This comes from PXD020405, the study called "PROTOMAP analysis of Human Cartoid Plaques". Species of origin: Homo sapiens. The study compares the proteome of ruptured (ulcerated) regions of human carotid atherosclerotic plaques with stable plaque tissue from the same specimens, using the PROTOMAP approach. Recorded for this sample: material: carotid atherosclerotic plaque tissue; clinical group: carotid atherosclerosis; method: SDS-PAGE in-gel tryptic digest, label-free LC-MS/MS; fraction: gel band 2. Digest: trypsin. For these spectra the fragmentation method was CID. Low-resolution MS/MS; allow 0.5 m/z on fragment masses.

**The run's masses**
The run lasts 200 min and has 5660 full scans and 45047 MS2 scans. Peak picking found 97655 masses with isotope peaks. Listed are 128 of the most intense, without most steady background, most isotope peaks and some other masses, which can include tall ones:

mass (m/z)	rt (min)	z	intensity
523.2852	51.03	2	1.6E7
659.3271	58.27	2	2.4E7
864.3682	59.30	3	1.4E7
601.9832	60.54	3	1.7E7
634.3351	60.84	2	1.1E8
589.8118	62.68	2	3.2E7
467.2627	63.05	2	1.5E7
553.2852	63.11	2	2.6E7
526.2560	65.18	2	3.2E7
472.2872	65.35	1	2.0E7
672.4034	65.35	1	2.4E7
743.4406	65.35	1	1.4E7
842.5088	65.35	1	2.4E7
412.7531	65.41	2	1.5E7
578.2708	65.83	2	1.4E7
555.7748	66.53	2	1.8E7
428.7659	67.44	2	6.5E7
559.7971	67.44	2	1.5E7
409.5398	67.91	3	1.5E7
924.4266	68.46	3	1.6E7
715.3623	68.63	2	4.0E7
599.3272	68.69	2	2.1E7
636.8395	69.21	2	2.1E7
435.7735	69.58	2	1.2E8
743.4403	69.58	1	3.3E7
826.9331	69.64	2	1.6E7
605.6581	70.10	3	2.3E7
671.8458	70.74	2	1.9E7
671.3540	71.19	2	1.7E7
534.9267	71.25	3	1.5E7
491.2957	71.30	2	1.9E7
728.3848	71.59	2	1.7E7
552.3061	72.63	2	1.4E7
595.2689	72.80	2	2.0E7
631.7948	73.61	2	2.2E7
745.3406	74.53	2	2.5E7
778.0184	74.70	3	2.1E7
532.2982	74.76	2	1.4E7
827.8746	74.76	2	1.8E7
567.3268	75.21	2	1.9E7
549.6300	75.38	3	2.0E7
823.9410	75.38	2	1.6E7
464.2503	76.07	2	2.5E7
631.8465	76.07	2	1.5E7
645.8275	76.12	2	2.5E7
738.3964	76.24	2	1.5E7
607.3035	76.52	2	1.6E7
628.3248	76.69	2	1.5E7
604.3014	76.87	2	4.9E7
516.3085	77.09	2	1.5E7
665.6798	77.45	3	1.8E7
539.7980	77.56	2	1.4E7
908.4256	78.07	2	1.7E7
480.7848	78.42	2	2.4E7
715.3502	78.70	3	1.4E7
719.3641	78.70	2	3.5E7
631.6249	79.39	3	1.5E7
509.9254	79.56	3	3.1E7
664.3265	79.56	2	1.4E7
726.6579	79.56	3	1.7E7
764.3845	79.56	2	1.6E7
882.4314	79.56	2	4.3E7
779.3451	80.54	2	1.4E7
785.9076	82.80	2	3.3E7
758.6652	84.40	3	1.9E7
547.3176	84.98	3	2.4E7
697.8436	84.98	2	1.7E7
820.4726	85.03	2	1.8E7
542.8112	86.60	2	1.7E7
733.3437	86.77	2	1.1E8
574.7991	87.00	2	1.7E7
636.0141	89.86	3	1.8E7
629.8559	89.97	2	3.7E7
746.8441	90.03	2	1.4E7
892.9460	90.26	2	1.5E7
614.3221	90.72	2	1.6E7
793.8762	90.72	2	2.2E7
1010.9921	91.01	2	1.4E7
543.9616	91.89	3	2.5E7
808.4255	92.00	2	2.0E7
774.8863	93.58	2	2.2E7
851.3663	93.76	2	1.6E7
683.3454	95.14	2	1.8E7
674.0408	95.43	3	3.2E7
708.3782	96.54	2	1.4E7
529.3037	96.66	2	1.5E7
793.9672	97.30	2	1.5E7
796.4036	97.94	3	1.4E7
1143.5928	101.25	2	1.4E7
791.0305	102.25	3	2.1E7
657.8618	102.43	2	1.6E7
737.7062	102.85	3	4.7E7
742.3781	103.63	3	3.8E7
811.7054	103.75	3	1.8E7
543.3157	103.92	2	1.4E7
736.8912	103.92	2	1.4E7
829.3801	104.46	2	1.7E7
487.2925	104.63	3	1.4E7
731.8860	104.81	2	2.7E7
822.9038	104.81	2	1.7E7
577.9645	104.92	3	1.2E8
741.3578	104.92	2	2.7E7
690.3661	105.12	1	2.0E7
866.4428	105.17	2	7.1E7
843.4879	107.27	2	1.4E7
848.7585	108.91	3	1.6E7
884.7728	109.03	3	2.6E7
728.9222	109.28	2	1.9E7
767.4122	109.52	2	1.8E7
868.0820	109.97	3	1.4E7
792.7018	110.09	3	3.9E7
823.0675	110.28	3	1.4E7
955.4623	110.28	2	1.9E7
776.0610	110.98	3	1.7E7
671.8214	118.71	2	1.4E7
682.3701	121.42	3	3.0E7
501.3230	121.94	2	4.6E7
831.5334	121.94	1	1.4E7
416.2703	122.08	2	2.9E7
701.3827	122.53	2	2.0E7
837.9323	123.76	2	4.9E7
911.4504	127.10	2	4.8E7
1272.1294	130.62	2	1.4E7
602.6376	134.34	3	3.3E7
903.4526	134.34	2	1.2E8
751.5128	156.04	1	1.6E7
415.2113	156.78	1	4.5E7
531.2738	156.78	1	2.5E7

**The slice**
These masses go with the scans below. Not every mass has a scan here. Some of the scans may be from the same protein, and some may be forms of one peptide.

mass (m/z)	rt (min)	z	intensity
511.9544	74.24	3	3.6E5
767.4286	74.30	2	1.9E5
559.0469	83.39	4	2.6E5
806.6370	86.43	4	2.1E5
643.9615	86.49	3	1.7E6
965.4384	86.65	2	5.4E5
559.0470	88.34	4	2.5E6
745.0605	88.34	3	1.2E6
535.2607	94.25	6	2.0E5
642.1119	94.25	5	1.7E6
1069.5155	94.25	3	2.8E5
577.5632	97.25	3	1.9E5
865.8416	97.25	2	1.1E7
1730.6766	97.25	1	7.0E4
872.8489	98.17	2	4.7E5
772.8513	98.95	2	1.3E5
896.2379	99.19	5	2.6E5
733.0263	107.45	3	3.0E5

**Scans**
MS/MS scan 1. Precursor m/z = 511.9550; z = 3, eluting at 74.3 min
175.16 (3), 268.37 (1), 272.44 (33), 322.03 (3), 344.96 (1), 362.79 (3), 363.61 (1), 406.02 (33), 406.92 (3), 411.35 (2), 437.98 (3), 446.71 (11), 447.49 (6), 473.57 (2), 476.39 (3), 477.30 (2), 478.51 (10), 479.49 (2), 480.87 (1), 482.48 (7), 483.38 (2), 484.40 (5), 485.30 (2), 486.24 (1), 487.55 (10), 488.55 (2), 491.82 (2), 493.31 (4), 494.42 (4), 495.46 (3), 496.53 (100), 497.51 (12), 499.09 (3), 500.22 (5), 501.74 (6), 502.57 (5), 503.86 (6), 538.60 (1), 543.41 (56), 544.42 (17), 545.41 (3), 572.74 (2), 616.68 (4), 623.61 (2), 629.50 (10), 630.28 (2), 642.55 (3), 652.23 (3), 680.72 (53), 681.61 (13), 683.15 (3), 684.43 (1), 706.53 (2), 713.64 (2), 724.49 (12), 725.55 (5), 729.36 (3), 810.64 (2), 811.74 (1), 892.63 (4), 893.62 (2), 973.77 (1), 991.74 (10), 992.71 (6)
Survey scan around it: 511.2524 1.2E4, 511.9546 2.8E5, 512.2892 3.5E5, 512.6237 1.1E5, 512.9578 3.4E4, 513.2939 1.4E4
Possible sequences:
1. SSGARPPAPAVPGLTR (very strong)
Source protein: Latent-transforming growth factor beta-binding protein 4 (LTBP4, Q8N2S1)
Peak identities: 272.44 = y(5)++; 322.03 = y(6)++; 362.79 = b(8)++; 406.02 = y(8)++; 446.71 = b(10)++ or y(4); 487.55 = b(11)-H2O++; 496.53 = b(11)++; 543.41 = y(5); 544.42 = y(5) M+1; 616.68 = y(12)++; 642.55 = y(6); 652.23 = y(13)++; 680.72 = y(14)++ or b(15)++; 706.53 = b(8)-H2O; 724.49 = b(8); 725.55 = b(8) M+1; 810.64 = y(8); 811.74 = y(8) M+1; 892.63 = b(10); 893.62 = b(10) M+1; 991.74 = b(11); 992.71 = b(11) M+1

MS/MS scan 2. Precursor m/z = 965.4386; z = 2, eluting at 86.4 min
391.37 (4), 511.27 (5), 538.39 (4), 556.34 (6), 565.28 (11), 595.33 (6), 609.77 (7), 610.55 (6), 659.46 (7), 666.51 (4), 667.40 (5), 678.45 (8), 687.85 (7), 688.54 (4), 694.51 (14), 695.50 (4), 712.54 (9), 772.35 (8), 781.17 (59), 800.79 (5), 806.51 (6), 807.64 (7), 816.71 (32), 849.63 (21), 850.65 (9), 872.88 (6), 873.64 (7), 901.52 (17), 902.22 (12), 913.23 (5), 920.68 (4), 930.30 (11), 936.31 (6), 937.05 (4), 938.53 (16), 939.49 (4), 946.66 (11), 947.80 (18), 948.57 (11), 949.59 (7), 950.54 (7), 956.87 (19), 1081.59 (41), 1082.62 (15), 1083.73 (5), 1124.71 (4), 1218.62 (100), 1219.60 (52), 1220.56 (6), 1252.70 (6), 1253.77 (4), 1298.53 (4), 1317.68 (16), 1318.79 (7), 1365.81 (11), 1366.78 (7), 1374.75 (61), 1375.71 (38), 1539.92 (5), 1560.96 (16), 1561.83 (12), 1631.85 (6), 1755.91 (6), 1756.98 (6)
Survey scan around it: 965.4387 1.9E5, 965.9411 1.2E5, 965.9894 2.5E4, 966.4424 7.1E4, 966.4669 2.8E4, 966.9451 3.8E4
Possible sequences:
1. GAGLAWGVHDC(+57.02)QLC(+71.04)SER (strong)
Source protein: Latent-transforming growth factor beta-binding protein 4 (LTBP4, Q8N2S1)
Peak identities: 391.37 = y(3); 538.39 = b(6)-H2O; 556.34 = b(6); 565.28 = y(4); 595.33 = b(7)-H2O; 659.46 = y(10)++; 678.45 = y(5); 687.85 = y(11)++; 694.51 = b(8)-H2O; 712.54 = b(8); 781.17 = y(12)++; 806.51 = y(6); 807.64 = y(13)-H2O++; 816.71 = y(13)++; 849.63 = b(9); 850.65 = b(9) M+1; 901.52 = y(15)++; 937.05 = y(16)++; 946.66 = b(10)-H2O; 956.87 = parent-H2O++; 1081.59 = y(8); 1082.62 = y(8) M+1; 1124.71 = b(11); 1218.62 = y(9); 1219.60 = y(9) M+1; 1252.70 = b(12); 1253.77 = b(12) M+1; 1317.68 = y(10); 1318.79 = y(10) M+1; 1365.81 = b(13); 1366.78 = b(13) M+1; 1374.75 = y(11); 1375.71 = y(11) M+1; 1539.92 = b(14); 1560.96 = y(12); 1561.83 = y(12) M+1; 1631.85 = y(13); 1755.91 = b(16); 1756.98 = b(16) M+1

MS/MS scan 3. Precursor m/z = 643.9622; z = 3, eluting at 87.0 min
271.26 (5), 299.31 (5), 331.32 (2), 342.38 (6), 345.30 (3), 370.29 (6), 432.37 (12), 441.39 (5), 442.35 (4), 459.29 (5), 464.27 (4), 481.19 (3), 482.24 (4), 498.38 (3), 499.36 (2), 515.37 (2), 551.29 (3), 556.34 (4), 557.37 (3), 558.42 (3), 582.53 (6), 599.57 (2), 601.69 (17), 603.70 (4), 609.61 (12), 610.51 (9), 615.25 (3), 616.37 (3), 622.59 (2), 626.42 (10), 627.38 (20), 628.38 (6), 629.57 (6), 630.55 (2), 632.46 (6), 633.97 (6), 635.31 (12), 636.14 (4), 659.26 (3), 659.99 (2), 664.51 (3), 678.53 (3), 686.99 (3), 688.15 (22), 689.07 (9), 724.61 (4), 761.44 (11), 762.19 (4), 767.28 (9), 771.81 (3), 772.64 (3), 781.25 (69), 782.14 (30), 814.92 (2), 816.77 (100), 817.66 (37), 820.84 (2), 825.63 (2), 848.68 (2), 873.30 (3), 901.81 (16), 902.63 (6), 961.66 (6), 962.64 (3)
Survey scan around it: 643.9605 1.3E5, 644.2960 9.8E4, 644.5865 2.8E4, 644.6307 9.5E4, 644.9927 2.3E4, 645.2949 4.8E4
The same neutral mass as scan 2, at another charge. A modification may sit on another residue here, which would move the fragments between the two sites. Shared peaks include that scan's b(6), y(11)++, y(12)++, y(13)++ and y(15)++.
Possible sequences:
1. GAGLAWGVHDC(+71.04)QLC(+57.02)SER (moderate)
Source protein: Latent-transforming growth factor beta-binding protein 4 (LTBP4, Q8N2S1), if the peptide is right
Peak identities: 299.31 = b(4); 370.29 = b(5); 551.29 = y(4); 556.34 = b(6); 601.69 = y(15)+++ or y(9)-NH3++; 609.61 = y(9)++; 688.15 = y(11)++; 761.44 = b(14)-H2O++; 781.25 = y(12)++; 816.77 = y(13)++; 901.81 = y(15)++

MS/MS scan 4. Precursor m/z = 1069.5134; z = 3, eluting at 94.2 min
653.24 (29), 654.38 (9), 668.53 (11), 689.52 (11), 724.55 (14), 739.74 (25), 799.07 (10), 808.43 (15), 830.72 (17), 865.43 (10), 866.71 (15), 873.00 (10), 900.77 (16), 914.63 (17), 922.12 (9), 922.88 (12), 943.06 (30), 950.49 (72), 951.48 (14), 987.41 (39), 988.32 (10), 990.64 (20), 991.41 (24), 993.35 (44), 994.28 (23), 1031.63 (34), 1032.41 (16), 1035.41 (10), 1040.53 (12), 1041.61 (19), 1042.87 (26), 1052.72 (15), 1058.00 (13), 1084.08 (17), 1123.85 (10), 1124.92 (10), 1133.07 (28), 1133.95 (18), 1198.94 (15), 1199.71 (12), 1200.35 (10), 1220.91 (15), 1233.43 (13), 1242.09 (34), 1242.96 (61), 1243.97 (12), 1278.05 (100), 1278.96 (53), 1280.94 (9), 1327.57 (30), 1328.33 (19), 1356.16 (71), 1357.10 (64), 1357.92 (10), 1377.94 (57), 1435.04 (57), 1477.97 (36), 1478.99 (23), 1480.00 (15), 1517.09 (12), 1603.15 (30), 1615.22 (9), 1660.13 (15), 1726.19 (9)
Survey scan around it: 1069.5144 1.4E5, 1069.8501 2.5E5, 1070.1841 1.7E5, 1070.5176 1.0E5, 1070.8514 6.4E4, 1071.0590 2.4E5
Possible sequences:
1. DDEHGVASMVSVHVEHPQEASVVVHQVER (very strong)
Source protein: Latent-transforming growth factor beta-binding protein 4 (LTBP4, Q8N2S1)
Peak identities: 653.24 = b(6); 654.38 = b(6) M+1; 668.53 = y(5); 865.43 = b(16)++; 866.71 = y(7); 922.12 = y(16)++; 990.64 = y(17)++; 1040.53 = y(18)++; 1041.61 = b(10); 1042.87 = b(19)++; 1052.72 = y(9); 1133.07 = y(20)++; 1198.94 = y(21)++; 1220.91 = b(23)++; 1242.09 = y(22)++; 1278.05 = y(23)++; 1327.57 = y(24)++; 1356.16 = y(25)++; 1477.97 = y(13); 1478.99 = y(13) M+1; 1517.09 = b(28)++

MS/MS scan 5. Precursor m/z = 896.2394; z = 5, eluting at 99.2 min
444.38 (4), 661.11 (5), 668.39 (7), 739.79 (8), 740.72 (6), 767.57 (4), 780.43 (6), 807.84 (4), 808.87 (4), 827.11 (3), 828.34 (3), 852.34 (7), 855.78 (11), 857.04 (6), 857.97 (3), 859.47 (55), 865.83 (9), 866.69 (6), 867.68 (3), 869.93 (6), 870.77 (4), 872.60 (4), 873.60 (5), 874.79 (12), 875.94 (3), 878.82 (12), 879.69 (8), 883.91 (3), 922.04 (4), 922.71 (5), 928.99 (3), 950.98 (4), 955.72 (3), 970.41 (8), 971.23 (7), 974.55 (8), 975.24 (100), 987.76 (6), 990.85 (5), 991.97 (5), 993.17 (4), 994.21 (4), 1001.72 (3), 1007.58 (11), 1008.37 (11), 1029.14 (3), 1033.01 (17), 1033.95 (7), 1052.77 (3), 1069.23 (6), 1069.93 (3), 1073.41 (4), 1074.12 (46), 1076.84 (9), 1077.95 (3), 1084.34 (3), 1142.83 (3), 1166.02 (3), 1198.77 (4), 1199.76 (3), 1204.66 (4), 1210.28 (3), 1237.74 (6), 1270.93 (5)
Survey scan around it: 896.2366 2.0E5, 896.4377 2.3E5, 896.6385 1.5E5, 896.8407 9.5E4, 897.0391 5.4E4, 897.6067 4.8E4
Possible sequences:
1. SVYTMPLANHRDDEHGVASMVSVHVEHPQEASVVVHQVER with an M+1 precursor (strong)
Source protein: Latent-transforming growth factor beta-binding protein 4 (LTBP4, Q8N2S1)
Peak identities: 668.39 = y(5); 878.82 = b(24)+++; 1033.01 = b(28)+++

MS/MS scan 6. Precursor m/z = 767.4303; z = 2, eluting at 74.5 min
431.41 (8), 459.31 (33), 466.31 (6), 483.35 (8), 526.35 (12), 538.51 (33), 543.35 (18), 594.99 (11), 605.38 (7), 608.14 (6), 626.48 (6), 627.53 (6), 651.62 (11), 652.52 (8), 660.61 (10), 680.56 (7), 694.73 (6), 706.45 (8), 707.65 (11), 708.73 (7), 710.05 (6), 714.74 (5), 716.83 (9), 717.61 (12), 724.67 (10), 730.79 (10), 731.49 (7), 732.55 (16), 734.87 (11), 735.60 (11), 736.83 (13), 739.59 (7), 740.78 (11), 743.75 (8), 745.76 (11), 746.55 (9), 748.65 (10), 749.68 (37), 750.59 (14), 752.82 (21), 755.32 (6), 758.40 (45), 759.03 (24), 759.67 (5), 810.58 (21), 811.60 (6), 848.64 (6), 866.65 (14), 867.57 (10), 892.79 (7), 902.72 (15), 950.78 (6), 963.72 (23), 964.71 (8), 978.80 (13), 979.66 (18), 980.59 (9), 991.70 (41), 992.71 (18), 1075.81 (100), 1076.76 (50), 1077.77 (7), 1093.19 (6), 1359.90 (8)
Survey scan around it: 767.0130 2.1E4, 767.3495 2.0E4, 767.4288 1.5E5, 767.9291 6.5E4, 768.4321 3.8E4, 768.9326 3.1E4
The same neutral mass as scan 1, in a different charge state and at about the same time. Shared peaks include that scan's b(10), b(11), y(5) and y(8).
Possible sequences:
1. SSGARPPAPAVPGLTR (strong)
Source protein: Latent-transforming growth factor beta-binding protein 4 (LTBP4, Q8N2S1)
Peak identities: 431.41 = a(5); 459.31 = b(5); 526.35 = y(5)-NH3; 538.51 = y(11)++ or b(6)-H2O; 543.35 = y(5); 706.45 = b(8)-H2O; 758.40 = parent-H2O++; 810.58 = y(8); 811.60 = y(8) M+1; 892.79 = b(10); 978.80 = y(10); 991.70 = b(11); 992.71 = b(11) M+1; 1075.81 = y(11); 1076.76 = y(11) M+1

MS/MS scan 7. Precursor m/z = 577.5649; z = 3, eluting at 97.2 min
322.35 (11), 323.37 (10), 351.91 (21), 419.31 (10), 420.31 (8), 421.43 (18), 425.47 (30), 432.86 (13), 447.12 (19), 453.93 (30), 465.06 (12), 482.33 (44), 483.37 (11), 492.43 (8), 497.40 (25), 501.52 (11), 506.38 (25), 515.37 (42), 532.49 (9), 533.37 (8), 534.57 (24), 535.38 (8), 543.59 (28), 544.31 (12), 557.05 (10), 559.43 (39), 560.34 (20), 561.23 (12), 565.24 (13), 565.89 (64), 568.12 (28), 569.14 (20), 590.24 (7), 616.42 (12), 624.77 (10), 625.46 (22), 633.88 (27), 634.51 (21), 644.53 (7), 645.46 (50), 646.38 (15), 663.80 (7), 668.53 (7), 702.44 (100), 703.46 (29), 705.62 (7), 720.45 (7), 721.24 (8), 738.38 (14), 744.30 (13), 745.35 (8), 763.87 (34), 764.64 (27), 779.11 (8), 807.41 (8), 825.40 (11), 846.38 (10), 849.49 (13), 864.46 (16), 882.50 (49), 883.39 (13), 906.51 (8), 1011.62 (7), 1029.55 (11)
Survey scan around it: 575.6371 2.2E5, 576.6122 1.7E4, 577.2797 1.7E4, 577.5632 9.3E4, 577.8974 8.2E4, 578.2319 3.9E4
Possible sequences:
1. EDGYSDASGFGYC(+57.02)FR (very strong)
Source protein: Latent-transforming growth factor beta-binding protein 4 (LTBP4, Q8N2S1)
Peak identities: 322.35 = y(2); 351.91 = y(5)++; 425.47 = y(6)++; 453.93 = y(7)++; 482.33 = y(3); 483.37 = y(3) M+1; 497.40 = y(8)++; 515.37 = b(10)++; 590.24 = y(10)++; 633.88 = y(11)++; 645.46 = y(4); 646.38 = y(4) M+1; 702.44 = y(5); 703.46 = y(5) M+1; 705.62 = b(13)++; 720.45 = b(7)-H2O; 738.38 = b(7); 744.30 = y(13)++; 779.11 = b(14)++; 807.41 = b(8)-H2O; 825.40 = b(8); 849.49 = y(6); 882.50 = b(9); 883.39 = b(9) M+1; 906.51 = y(7); 1011.62 = b(10)-H2O; 1029.55 = b(10)

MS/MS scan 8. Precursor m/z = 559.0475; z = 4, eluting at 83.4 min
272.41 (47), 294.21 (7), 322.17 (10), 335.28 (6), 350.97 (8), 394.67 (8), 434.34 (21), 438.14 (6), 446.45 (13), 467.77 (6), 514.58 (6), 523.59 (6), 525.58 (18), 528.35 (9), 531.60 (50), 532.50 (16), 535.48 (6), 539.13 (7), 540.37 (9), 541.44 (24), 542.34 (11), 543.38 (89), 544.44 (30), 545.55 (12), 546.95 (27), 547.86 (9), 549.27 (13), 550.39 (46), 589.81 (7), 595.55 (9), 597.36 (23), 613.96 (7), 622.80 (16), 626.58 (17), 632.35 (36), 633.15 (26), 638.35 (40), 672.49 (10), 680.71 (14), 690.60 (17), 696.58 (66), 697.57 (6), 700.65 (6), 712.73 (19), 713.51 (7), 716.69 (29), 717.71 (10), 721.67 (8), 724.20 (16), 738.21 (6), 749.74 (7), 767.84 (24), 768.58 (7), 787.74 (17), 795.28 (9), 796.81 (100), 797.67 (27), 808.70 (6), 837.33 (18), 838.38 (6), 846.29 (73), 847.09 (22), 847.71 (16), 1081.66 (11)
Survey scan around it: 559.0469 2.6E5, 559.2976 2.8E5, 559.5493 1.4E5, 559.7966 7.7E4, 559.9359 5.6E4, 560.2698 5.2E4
Relative to scan 1, the neutral mass is about 699.32 Da heavier. The peaks in common include scan 1's y(5) and y(5)++. Moved by the same mass, divided by the ion's charge: scan 1's b(8)++ to 712.73 (b(13)++ here), b(11)++ to 846.29 (b(16)++ here).
Possible sequences:
1. FC(+71.04)QLHSSGARPPAPAVPGLTR (moderate)
Source protein: Latent-transforming growth factor beta-binding protein 4 (LTBP4, Q8N2S1), if the peptide is right
Peak identities: 272.41 = y(5)++; 294.21 = a(2); 322.17 = b(2); 446.45 = y(4); 531.60 = b(15)+++; 543.38 = y(5); 544.44 = y(5) M+1; 595.55 = y(18)+++; 638.35 = y(19)+++; 680.71 = y(14)++; 712.73 = b(13)++; 724.20 = y(15)++; 767.84 = y(16)++; 796.81 = b(15)++; 846.29 = b(16)++

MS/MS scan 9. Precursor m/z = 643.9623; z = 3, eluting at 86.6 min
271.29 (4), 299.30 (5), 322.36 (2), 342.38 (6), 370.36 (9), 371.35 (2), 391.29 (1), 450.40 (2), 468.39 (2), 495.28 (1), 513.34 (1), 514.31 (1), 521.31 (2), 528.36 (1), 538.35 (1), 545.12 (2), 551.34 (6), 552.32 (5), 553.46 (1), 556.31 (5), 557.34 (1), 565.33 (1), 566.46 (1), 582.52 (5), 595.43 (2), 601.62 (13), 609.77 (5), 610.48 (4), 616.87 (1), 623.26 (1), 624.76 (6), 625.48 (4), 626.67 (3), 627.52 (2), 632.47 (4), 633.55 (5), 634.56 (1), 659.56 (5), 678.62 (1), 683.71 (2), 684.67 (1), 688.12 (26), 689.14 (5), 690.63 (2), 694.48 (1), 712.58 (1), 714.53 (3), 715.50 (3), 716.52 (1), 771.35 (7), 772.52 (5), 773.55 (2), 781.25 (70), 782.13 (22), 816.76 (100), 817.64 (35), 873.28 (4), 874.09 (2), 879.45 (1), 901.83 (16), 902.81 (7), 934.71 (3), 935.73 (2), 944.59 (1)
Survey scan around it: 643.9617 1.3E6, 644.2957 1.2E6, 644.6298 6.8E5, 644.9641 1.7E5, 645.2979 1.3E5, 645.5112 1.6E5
Same neutral mass as scan 2, at another charge and at about the same time. A modification may sit on another residue here, which would move the fragments between the two sites. The peaks in common include scan 2's b(6), y(10)++, y(11)++, y(12)++, y(13)++ and y(15)++.
Possible sequences:
1. GAGLAWGVHDC(+71.04)QLC(+57.02)SER (moderate)
Source protein: Latent-transforming growth factor beta-binding protein 4 (LTBP4, Q8N2S1), if the peptide is right
Peak identities: 299.30 = b(4); 370.36 = b(5); 371.35 = b(5) M+1; 551.34 = y(4); 556.31 = b(6); 557.34 = b(6) M+1; 601.62 = y(15)+++ or y(9)-NH3++; 609.77 = y(9)++; 659.56 = y(10)++; 688.12 = y(11)++; 690.63 = b(13)++; 781.25 = y(12)++; 816.76 = y(13)++; 873.28 = y(14)++; 901.83 = y(15)++

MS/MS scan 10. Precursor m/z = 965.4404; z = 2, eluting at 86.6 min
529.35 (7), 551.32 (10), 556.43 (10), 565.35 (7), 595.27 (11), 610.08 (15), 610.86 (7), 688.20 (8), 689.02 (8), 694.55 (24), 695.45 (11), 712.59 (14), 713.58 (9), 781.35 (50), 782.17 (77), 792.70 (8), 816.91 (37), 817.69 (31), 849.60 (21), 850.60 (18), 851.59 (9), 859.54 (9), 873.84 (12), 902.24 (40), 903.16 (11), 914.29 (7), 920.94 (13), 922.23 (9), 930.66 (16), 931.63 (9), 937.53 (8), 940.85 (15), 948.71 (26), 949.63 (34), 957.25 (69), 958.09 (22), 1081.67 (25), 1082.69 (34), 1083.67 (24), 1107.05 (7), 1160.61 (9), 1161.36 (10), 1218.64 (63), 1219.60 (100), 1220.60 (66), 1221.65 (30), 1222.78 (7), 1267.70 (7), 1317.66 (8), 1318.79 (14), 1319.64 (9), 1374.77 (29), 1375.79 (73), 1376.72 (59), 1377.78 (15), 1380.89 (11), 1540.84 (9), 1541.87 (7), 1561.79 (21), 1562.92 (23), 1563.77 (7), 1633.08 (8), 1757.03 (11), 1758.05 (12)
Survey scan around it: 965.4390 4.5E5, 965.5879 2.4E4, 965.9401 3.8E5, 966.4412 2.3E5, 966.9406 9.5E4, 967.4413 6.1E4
Possible sequences: not identified

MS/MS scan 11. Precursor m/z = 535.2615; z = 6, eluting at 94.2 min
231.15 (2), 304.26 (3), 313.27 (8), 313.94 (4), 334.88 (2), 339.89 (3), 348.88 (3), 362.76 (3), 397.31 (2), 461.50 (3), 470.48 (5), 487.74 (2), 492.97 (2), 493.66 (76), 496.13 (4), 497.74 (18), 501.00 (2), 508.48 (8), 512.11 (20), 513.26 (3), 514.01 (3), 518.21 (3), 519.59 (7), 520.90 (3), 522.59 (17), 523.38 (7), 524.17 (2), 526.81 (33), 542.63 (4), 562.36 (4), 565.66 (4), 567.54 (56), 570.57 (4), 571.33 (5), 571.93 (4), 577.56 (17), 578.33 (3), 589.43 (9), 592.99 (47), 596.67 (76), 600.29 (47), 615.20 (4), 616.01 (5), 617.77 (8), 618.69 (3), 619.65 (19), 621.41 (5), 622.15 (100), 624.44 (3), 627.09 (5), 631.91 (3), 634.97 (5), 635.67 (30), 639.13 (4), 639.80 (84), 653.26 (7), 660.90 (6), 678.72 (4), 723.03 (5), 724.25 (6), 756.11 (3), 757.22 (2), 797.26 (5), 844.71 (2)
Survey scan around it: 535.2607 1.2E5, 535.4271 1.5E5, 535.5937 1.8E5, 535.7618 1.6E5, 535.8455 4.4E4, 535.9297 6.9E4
Possible sequences:
1. DDEHGVASMVSVHVEHPQEASVVVHQVER (strong)
Source protein: Latent-transforming growth factor beta-binding protein 4 (LTBP4, Q8N2S1)
Peak identities: 231.15 = b(2); 304.26 = y(2); 526.81 = y(9)++; 577.56 = b(16)+++; 653.26 = b(6); 724.25 = b(7)

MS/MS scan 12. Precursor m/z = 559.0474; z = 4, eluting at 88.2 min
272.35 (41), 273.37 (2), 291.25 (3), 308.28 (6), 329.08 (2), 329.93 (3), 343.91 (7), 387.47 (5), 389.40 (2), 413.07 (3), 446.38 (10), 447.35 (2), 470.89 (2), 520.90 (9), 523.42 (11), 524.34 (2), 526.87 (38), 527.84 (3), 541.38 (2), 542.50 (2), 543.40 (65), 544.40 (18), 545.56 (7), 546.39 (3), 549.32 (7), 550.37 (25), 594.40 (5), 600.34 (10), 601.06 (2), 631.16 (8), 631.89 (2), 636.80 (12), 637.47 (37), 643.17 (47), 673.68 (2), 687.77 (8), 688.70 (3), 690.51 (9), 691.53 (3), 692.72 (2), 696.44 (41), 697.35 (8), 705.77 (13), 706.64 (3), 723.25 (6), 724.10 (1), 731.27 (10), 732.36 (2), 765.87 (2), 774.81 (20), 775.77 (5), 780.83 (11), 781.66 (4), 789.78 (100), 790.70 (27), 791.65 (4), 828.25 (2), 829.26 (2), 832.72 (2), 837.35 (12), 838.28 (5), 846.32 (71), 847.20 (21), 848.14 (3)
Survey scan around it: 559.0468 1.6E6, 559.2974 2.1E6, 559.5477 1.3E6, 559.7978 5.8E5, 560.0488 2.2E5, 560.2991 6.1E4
Possible sequences: no reliable match

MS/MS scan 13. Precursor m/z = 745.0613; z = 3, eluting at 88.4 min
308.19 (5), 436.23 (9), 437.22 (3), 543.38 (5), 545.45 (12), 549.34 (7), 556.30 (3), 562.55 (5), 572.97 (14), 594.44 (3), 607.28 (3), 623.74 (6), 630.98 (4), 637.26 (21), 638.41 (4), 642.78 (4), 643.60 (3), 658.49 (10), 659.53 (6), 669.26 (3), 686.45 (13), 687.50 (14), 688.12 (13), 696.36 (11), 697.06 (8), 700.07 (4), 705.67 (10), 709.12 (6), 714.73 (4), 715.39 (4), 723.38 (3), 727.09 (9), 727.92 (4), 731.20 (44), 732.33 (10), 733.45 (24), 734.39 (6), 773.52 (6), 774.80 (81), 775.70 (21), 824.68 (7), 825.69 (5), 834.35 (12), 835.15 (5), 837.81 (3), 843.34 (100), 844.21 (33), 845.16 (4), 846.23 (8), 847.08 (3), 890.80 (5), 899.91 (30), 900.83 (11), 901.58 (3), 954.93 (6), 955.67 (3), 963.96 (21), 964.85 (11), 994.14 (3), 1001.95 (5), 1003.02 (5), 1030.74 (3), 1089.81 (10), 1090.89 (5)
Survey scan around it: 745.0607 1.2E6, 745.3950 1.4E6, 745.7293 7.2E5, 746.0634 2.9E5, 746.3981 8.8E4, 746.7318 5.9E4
Possible sequences: none found

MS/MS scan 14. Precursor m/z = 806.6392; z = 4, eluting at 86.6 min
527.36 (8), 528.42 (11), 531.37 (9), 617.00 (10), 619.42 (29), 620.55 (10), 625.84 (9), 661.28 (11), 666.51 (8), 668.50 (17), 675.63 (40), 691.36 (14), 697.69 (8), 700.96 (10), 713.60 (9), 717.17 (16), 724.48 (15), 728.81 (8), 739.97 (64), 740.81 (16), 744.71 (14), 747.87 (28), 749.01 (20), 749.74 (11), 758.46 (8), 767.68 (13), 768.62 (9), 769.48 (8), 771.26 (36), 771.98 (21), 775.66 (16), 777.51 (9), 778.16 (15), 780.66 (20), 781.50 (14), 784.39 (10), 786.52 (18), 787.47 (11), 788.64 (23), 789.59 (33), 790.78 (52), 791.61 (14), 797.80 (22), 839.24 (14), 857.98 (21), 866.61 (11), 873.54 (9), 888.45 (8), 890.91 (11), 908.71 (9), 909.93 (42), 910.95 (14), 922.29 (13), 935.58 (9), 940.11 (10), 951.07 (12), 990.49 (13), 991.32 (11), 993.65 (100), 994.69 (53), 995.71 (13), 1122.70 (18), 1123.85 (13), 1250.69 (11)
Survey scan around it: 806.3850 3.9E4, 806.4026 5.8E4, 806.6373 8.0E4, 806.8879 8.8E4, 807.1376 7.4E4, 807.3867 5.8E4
Possible sequences:
1. DDEHGVASM(+15.99)VSVHVEHPQEASVVVHQVER with an M+1 precursor (moderate)
2. DDEHGVASM(+15.99)VSVHVEHPQ(+0.98)EASVVVHQVER (very weak)
Source protein: Latent-transforming growth factor beta-binding protein 4 (LTBP4, Q8N2S1)
Peak identities (best match): 531.37 = y(4); 668.50 = y(5); 724.48 = b(7) or b(20)+++; 866.61 = y(7); 873.54 = b(16)++; 909.93 = y(25)+++; 922.29 = y(16)++ or b(17)++; 990.49 = y(17)++

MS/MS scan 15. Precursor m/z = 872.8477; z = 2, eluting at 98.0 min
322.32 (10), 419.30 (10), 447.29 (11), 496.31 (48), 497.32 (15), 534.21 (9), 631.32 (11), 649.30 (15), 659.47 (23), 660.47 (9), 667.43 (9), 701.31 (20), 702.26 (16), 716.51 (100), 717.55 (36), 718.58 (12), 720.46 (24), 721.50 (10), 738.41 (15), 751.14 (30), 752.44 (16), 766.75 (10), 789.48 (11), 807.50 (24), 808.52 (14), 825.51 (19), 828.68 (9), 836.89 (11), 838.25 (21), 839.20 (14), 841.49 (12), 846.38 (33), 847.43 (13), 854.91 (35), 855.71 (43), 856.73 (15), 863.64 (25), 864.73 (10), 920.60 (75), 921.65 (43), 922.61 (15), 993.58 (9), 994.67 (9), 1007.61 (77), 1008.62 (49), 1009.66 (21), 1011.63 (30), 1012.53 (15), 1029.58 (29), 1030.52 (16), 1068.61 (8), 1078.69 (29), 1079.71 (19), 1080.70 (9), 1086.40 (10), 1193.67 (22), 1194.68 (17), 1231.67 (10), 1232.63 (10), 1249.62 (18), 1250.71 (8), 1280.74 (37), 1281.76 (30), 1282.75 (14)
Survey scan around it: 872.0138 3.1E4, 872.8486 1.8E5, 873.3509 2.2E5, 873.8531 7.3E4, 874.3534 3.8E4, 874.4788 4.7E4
Against scan 7, the neutral mass is about 14.01 Da heavier. Recurring here: that scan's b(7), b(8), b(10) and y(2). Shifted by that mass: scan 7's y(3) to 496.31, y(4) to 659.47, y(5) to 716.51, y(6) to 863.64, y(7) to 920.60.
Possible sequences:
1. EDGYSDASGFGYC(+71.04)FR (strong)
Source protein: Latent-transforming growth factor beta-binding protein 4 (LTBP4, Q8N2S1)
Peak identities: 322.32 = y(2); 447.29 = b(4)-H2O; 496.31 = y(3); 497.32 = y(3) M+1; 649.30 = b(6)-H2O; 659.47 = y(4); 660.47 = y(4) M+1; 667.43 = b(6); 716.51 = y(5); 717.55 = y(5) M+1; 720.46 = b(7)-H2O; 721.50 = b(7)-H2O M+1; 738.41 = b(7); 751.14 = y(13)++; 807.50 = b(8)-H2O; 808.52 = b(8)-H2O M+1; 825.51 = b(8); 863.64 = y(6); 864.73 = y(6) M+1; 920.60 = y(7); 921.65 = y(7) M+1; 1007.61 = y(8); 1008.62 = y(8) M+1; 1011.63 = b(10)-H2O; 1012.53 = b(10)-H2O M+1; 1029.58 = b(10); 1030.52 = b(10) M+1; 1068.61 = b(11)-H2O; 1078.69 = y(9); 1079.71 = y(9) M+1; 1193.67 = y(10); 1194.68 = y(10) M+1; 1231.67 = b(12)-H2O; 1249.62 = b(12); 1250.71 = b(12) M+1; 1280.74 = y(11); 1281.76 = y(11) M+1

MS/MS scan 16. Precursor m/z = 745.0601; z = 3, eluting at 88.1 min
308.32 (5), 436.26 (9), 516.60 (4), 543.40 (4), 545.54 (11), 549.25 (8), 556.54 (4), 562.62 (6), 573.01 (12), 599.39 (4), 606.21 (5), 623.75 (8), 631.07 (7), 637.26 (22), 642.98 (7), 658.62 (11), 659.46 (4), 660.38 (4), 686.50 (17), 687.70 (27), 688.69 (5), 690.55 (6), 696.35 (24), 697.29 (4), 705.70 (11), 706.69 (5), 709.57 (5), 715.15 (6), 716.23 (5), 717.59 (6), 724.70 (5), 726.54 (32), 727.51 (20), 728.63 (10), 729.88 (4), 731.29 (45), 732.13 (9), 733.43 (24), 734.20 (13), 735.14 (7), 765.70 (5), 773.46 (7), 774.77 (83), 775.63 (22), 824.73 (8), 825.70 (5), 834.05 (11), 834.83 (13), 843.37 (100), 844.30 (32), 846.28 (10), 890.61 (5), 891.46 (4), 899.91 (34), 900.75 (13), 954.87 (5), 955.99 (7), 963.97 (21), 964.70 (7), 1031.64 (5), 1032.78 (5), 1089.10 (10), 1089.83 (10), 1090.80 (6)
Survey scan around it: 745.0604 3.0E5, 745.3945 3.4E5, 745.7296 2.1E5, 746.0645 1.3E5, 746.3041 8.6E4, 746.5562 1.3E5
Possible sequences: unassigned

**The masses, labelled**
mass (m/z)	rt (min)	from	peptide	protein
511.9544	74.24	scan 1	SSGARPPAPAVPGLTR	LTBP4
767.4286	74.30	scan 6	SSGARPPAPAVPGLTR	LTBP4
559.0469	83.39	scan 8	FC(+71.04)QLHSSGARPPAPAVPGLTR (uncertain)	LTBP4, if the peptide is right
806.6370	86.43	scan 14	DDEHGVASM(+15.99)VSVHVEHPQEASVVVHQVER with an M+1 precursor (uncertain)	LTBP4
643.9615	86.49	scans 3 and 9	GAGLAWGVHDC(+71.04)QLC(+57.02)SER (uncertain)	LTBP4, if the peptide is right
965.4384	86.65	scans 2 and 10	GAGLAWGVHDC(+57.02)QLC(+71.04)SER	LTBP4
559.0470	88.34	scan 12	not assigned	-
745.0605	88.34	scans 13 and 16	not assigned	-
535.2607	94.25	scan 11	DDEHGVASMVSVHVEHPQEASVVVHQVER	LTBP4
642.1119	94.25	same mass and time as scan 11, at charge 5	DDEHGVASMVSVHVEHPQEASVVVHQVER	LTBP4
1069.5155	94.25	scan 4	DDEHGVASMVSVHVEHPQEASVVVHQVER	LTBP4
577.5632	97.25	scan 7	EDGYSDASGFGYC(+57.02)FR	LTBP4
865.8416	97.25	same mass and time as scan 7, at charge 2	EDGYSDASGFGYC(+57.02)FR	LTBP4
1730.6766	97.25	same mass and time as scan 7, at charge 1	EDGYSDASGFGYC(+57.02)FR	LTBP4
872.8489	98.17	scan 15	EDGYSDASGFGYC(+71.04)FR	LTBP4
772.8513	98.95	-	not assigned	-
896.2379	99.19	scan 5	SVYTMPLANHRDDEHGVASMVSVHVEHPQEASVVVHQVER with an M+1 precursor	LTBP4
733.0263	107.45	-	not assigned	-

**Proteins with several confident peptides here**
- Scans 1, 2, 4, 5, 6, 7, 11, 14 and 15: 5 peptides of Latent-transforming growth factor beta-binding protein 4 (LTBP4, Q8N2S1). These scans cover residues 184-239, 277-291 and 314-330 of its 1624 residues. Scans 3, 8 and 9 may belong here too.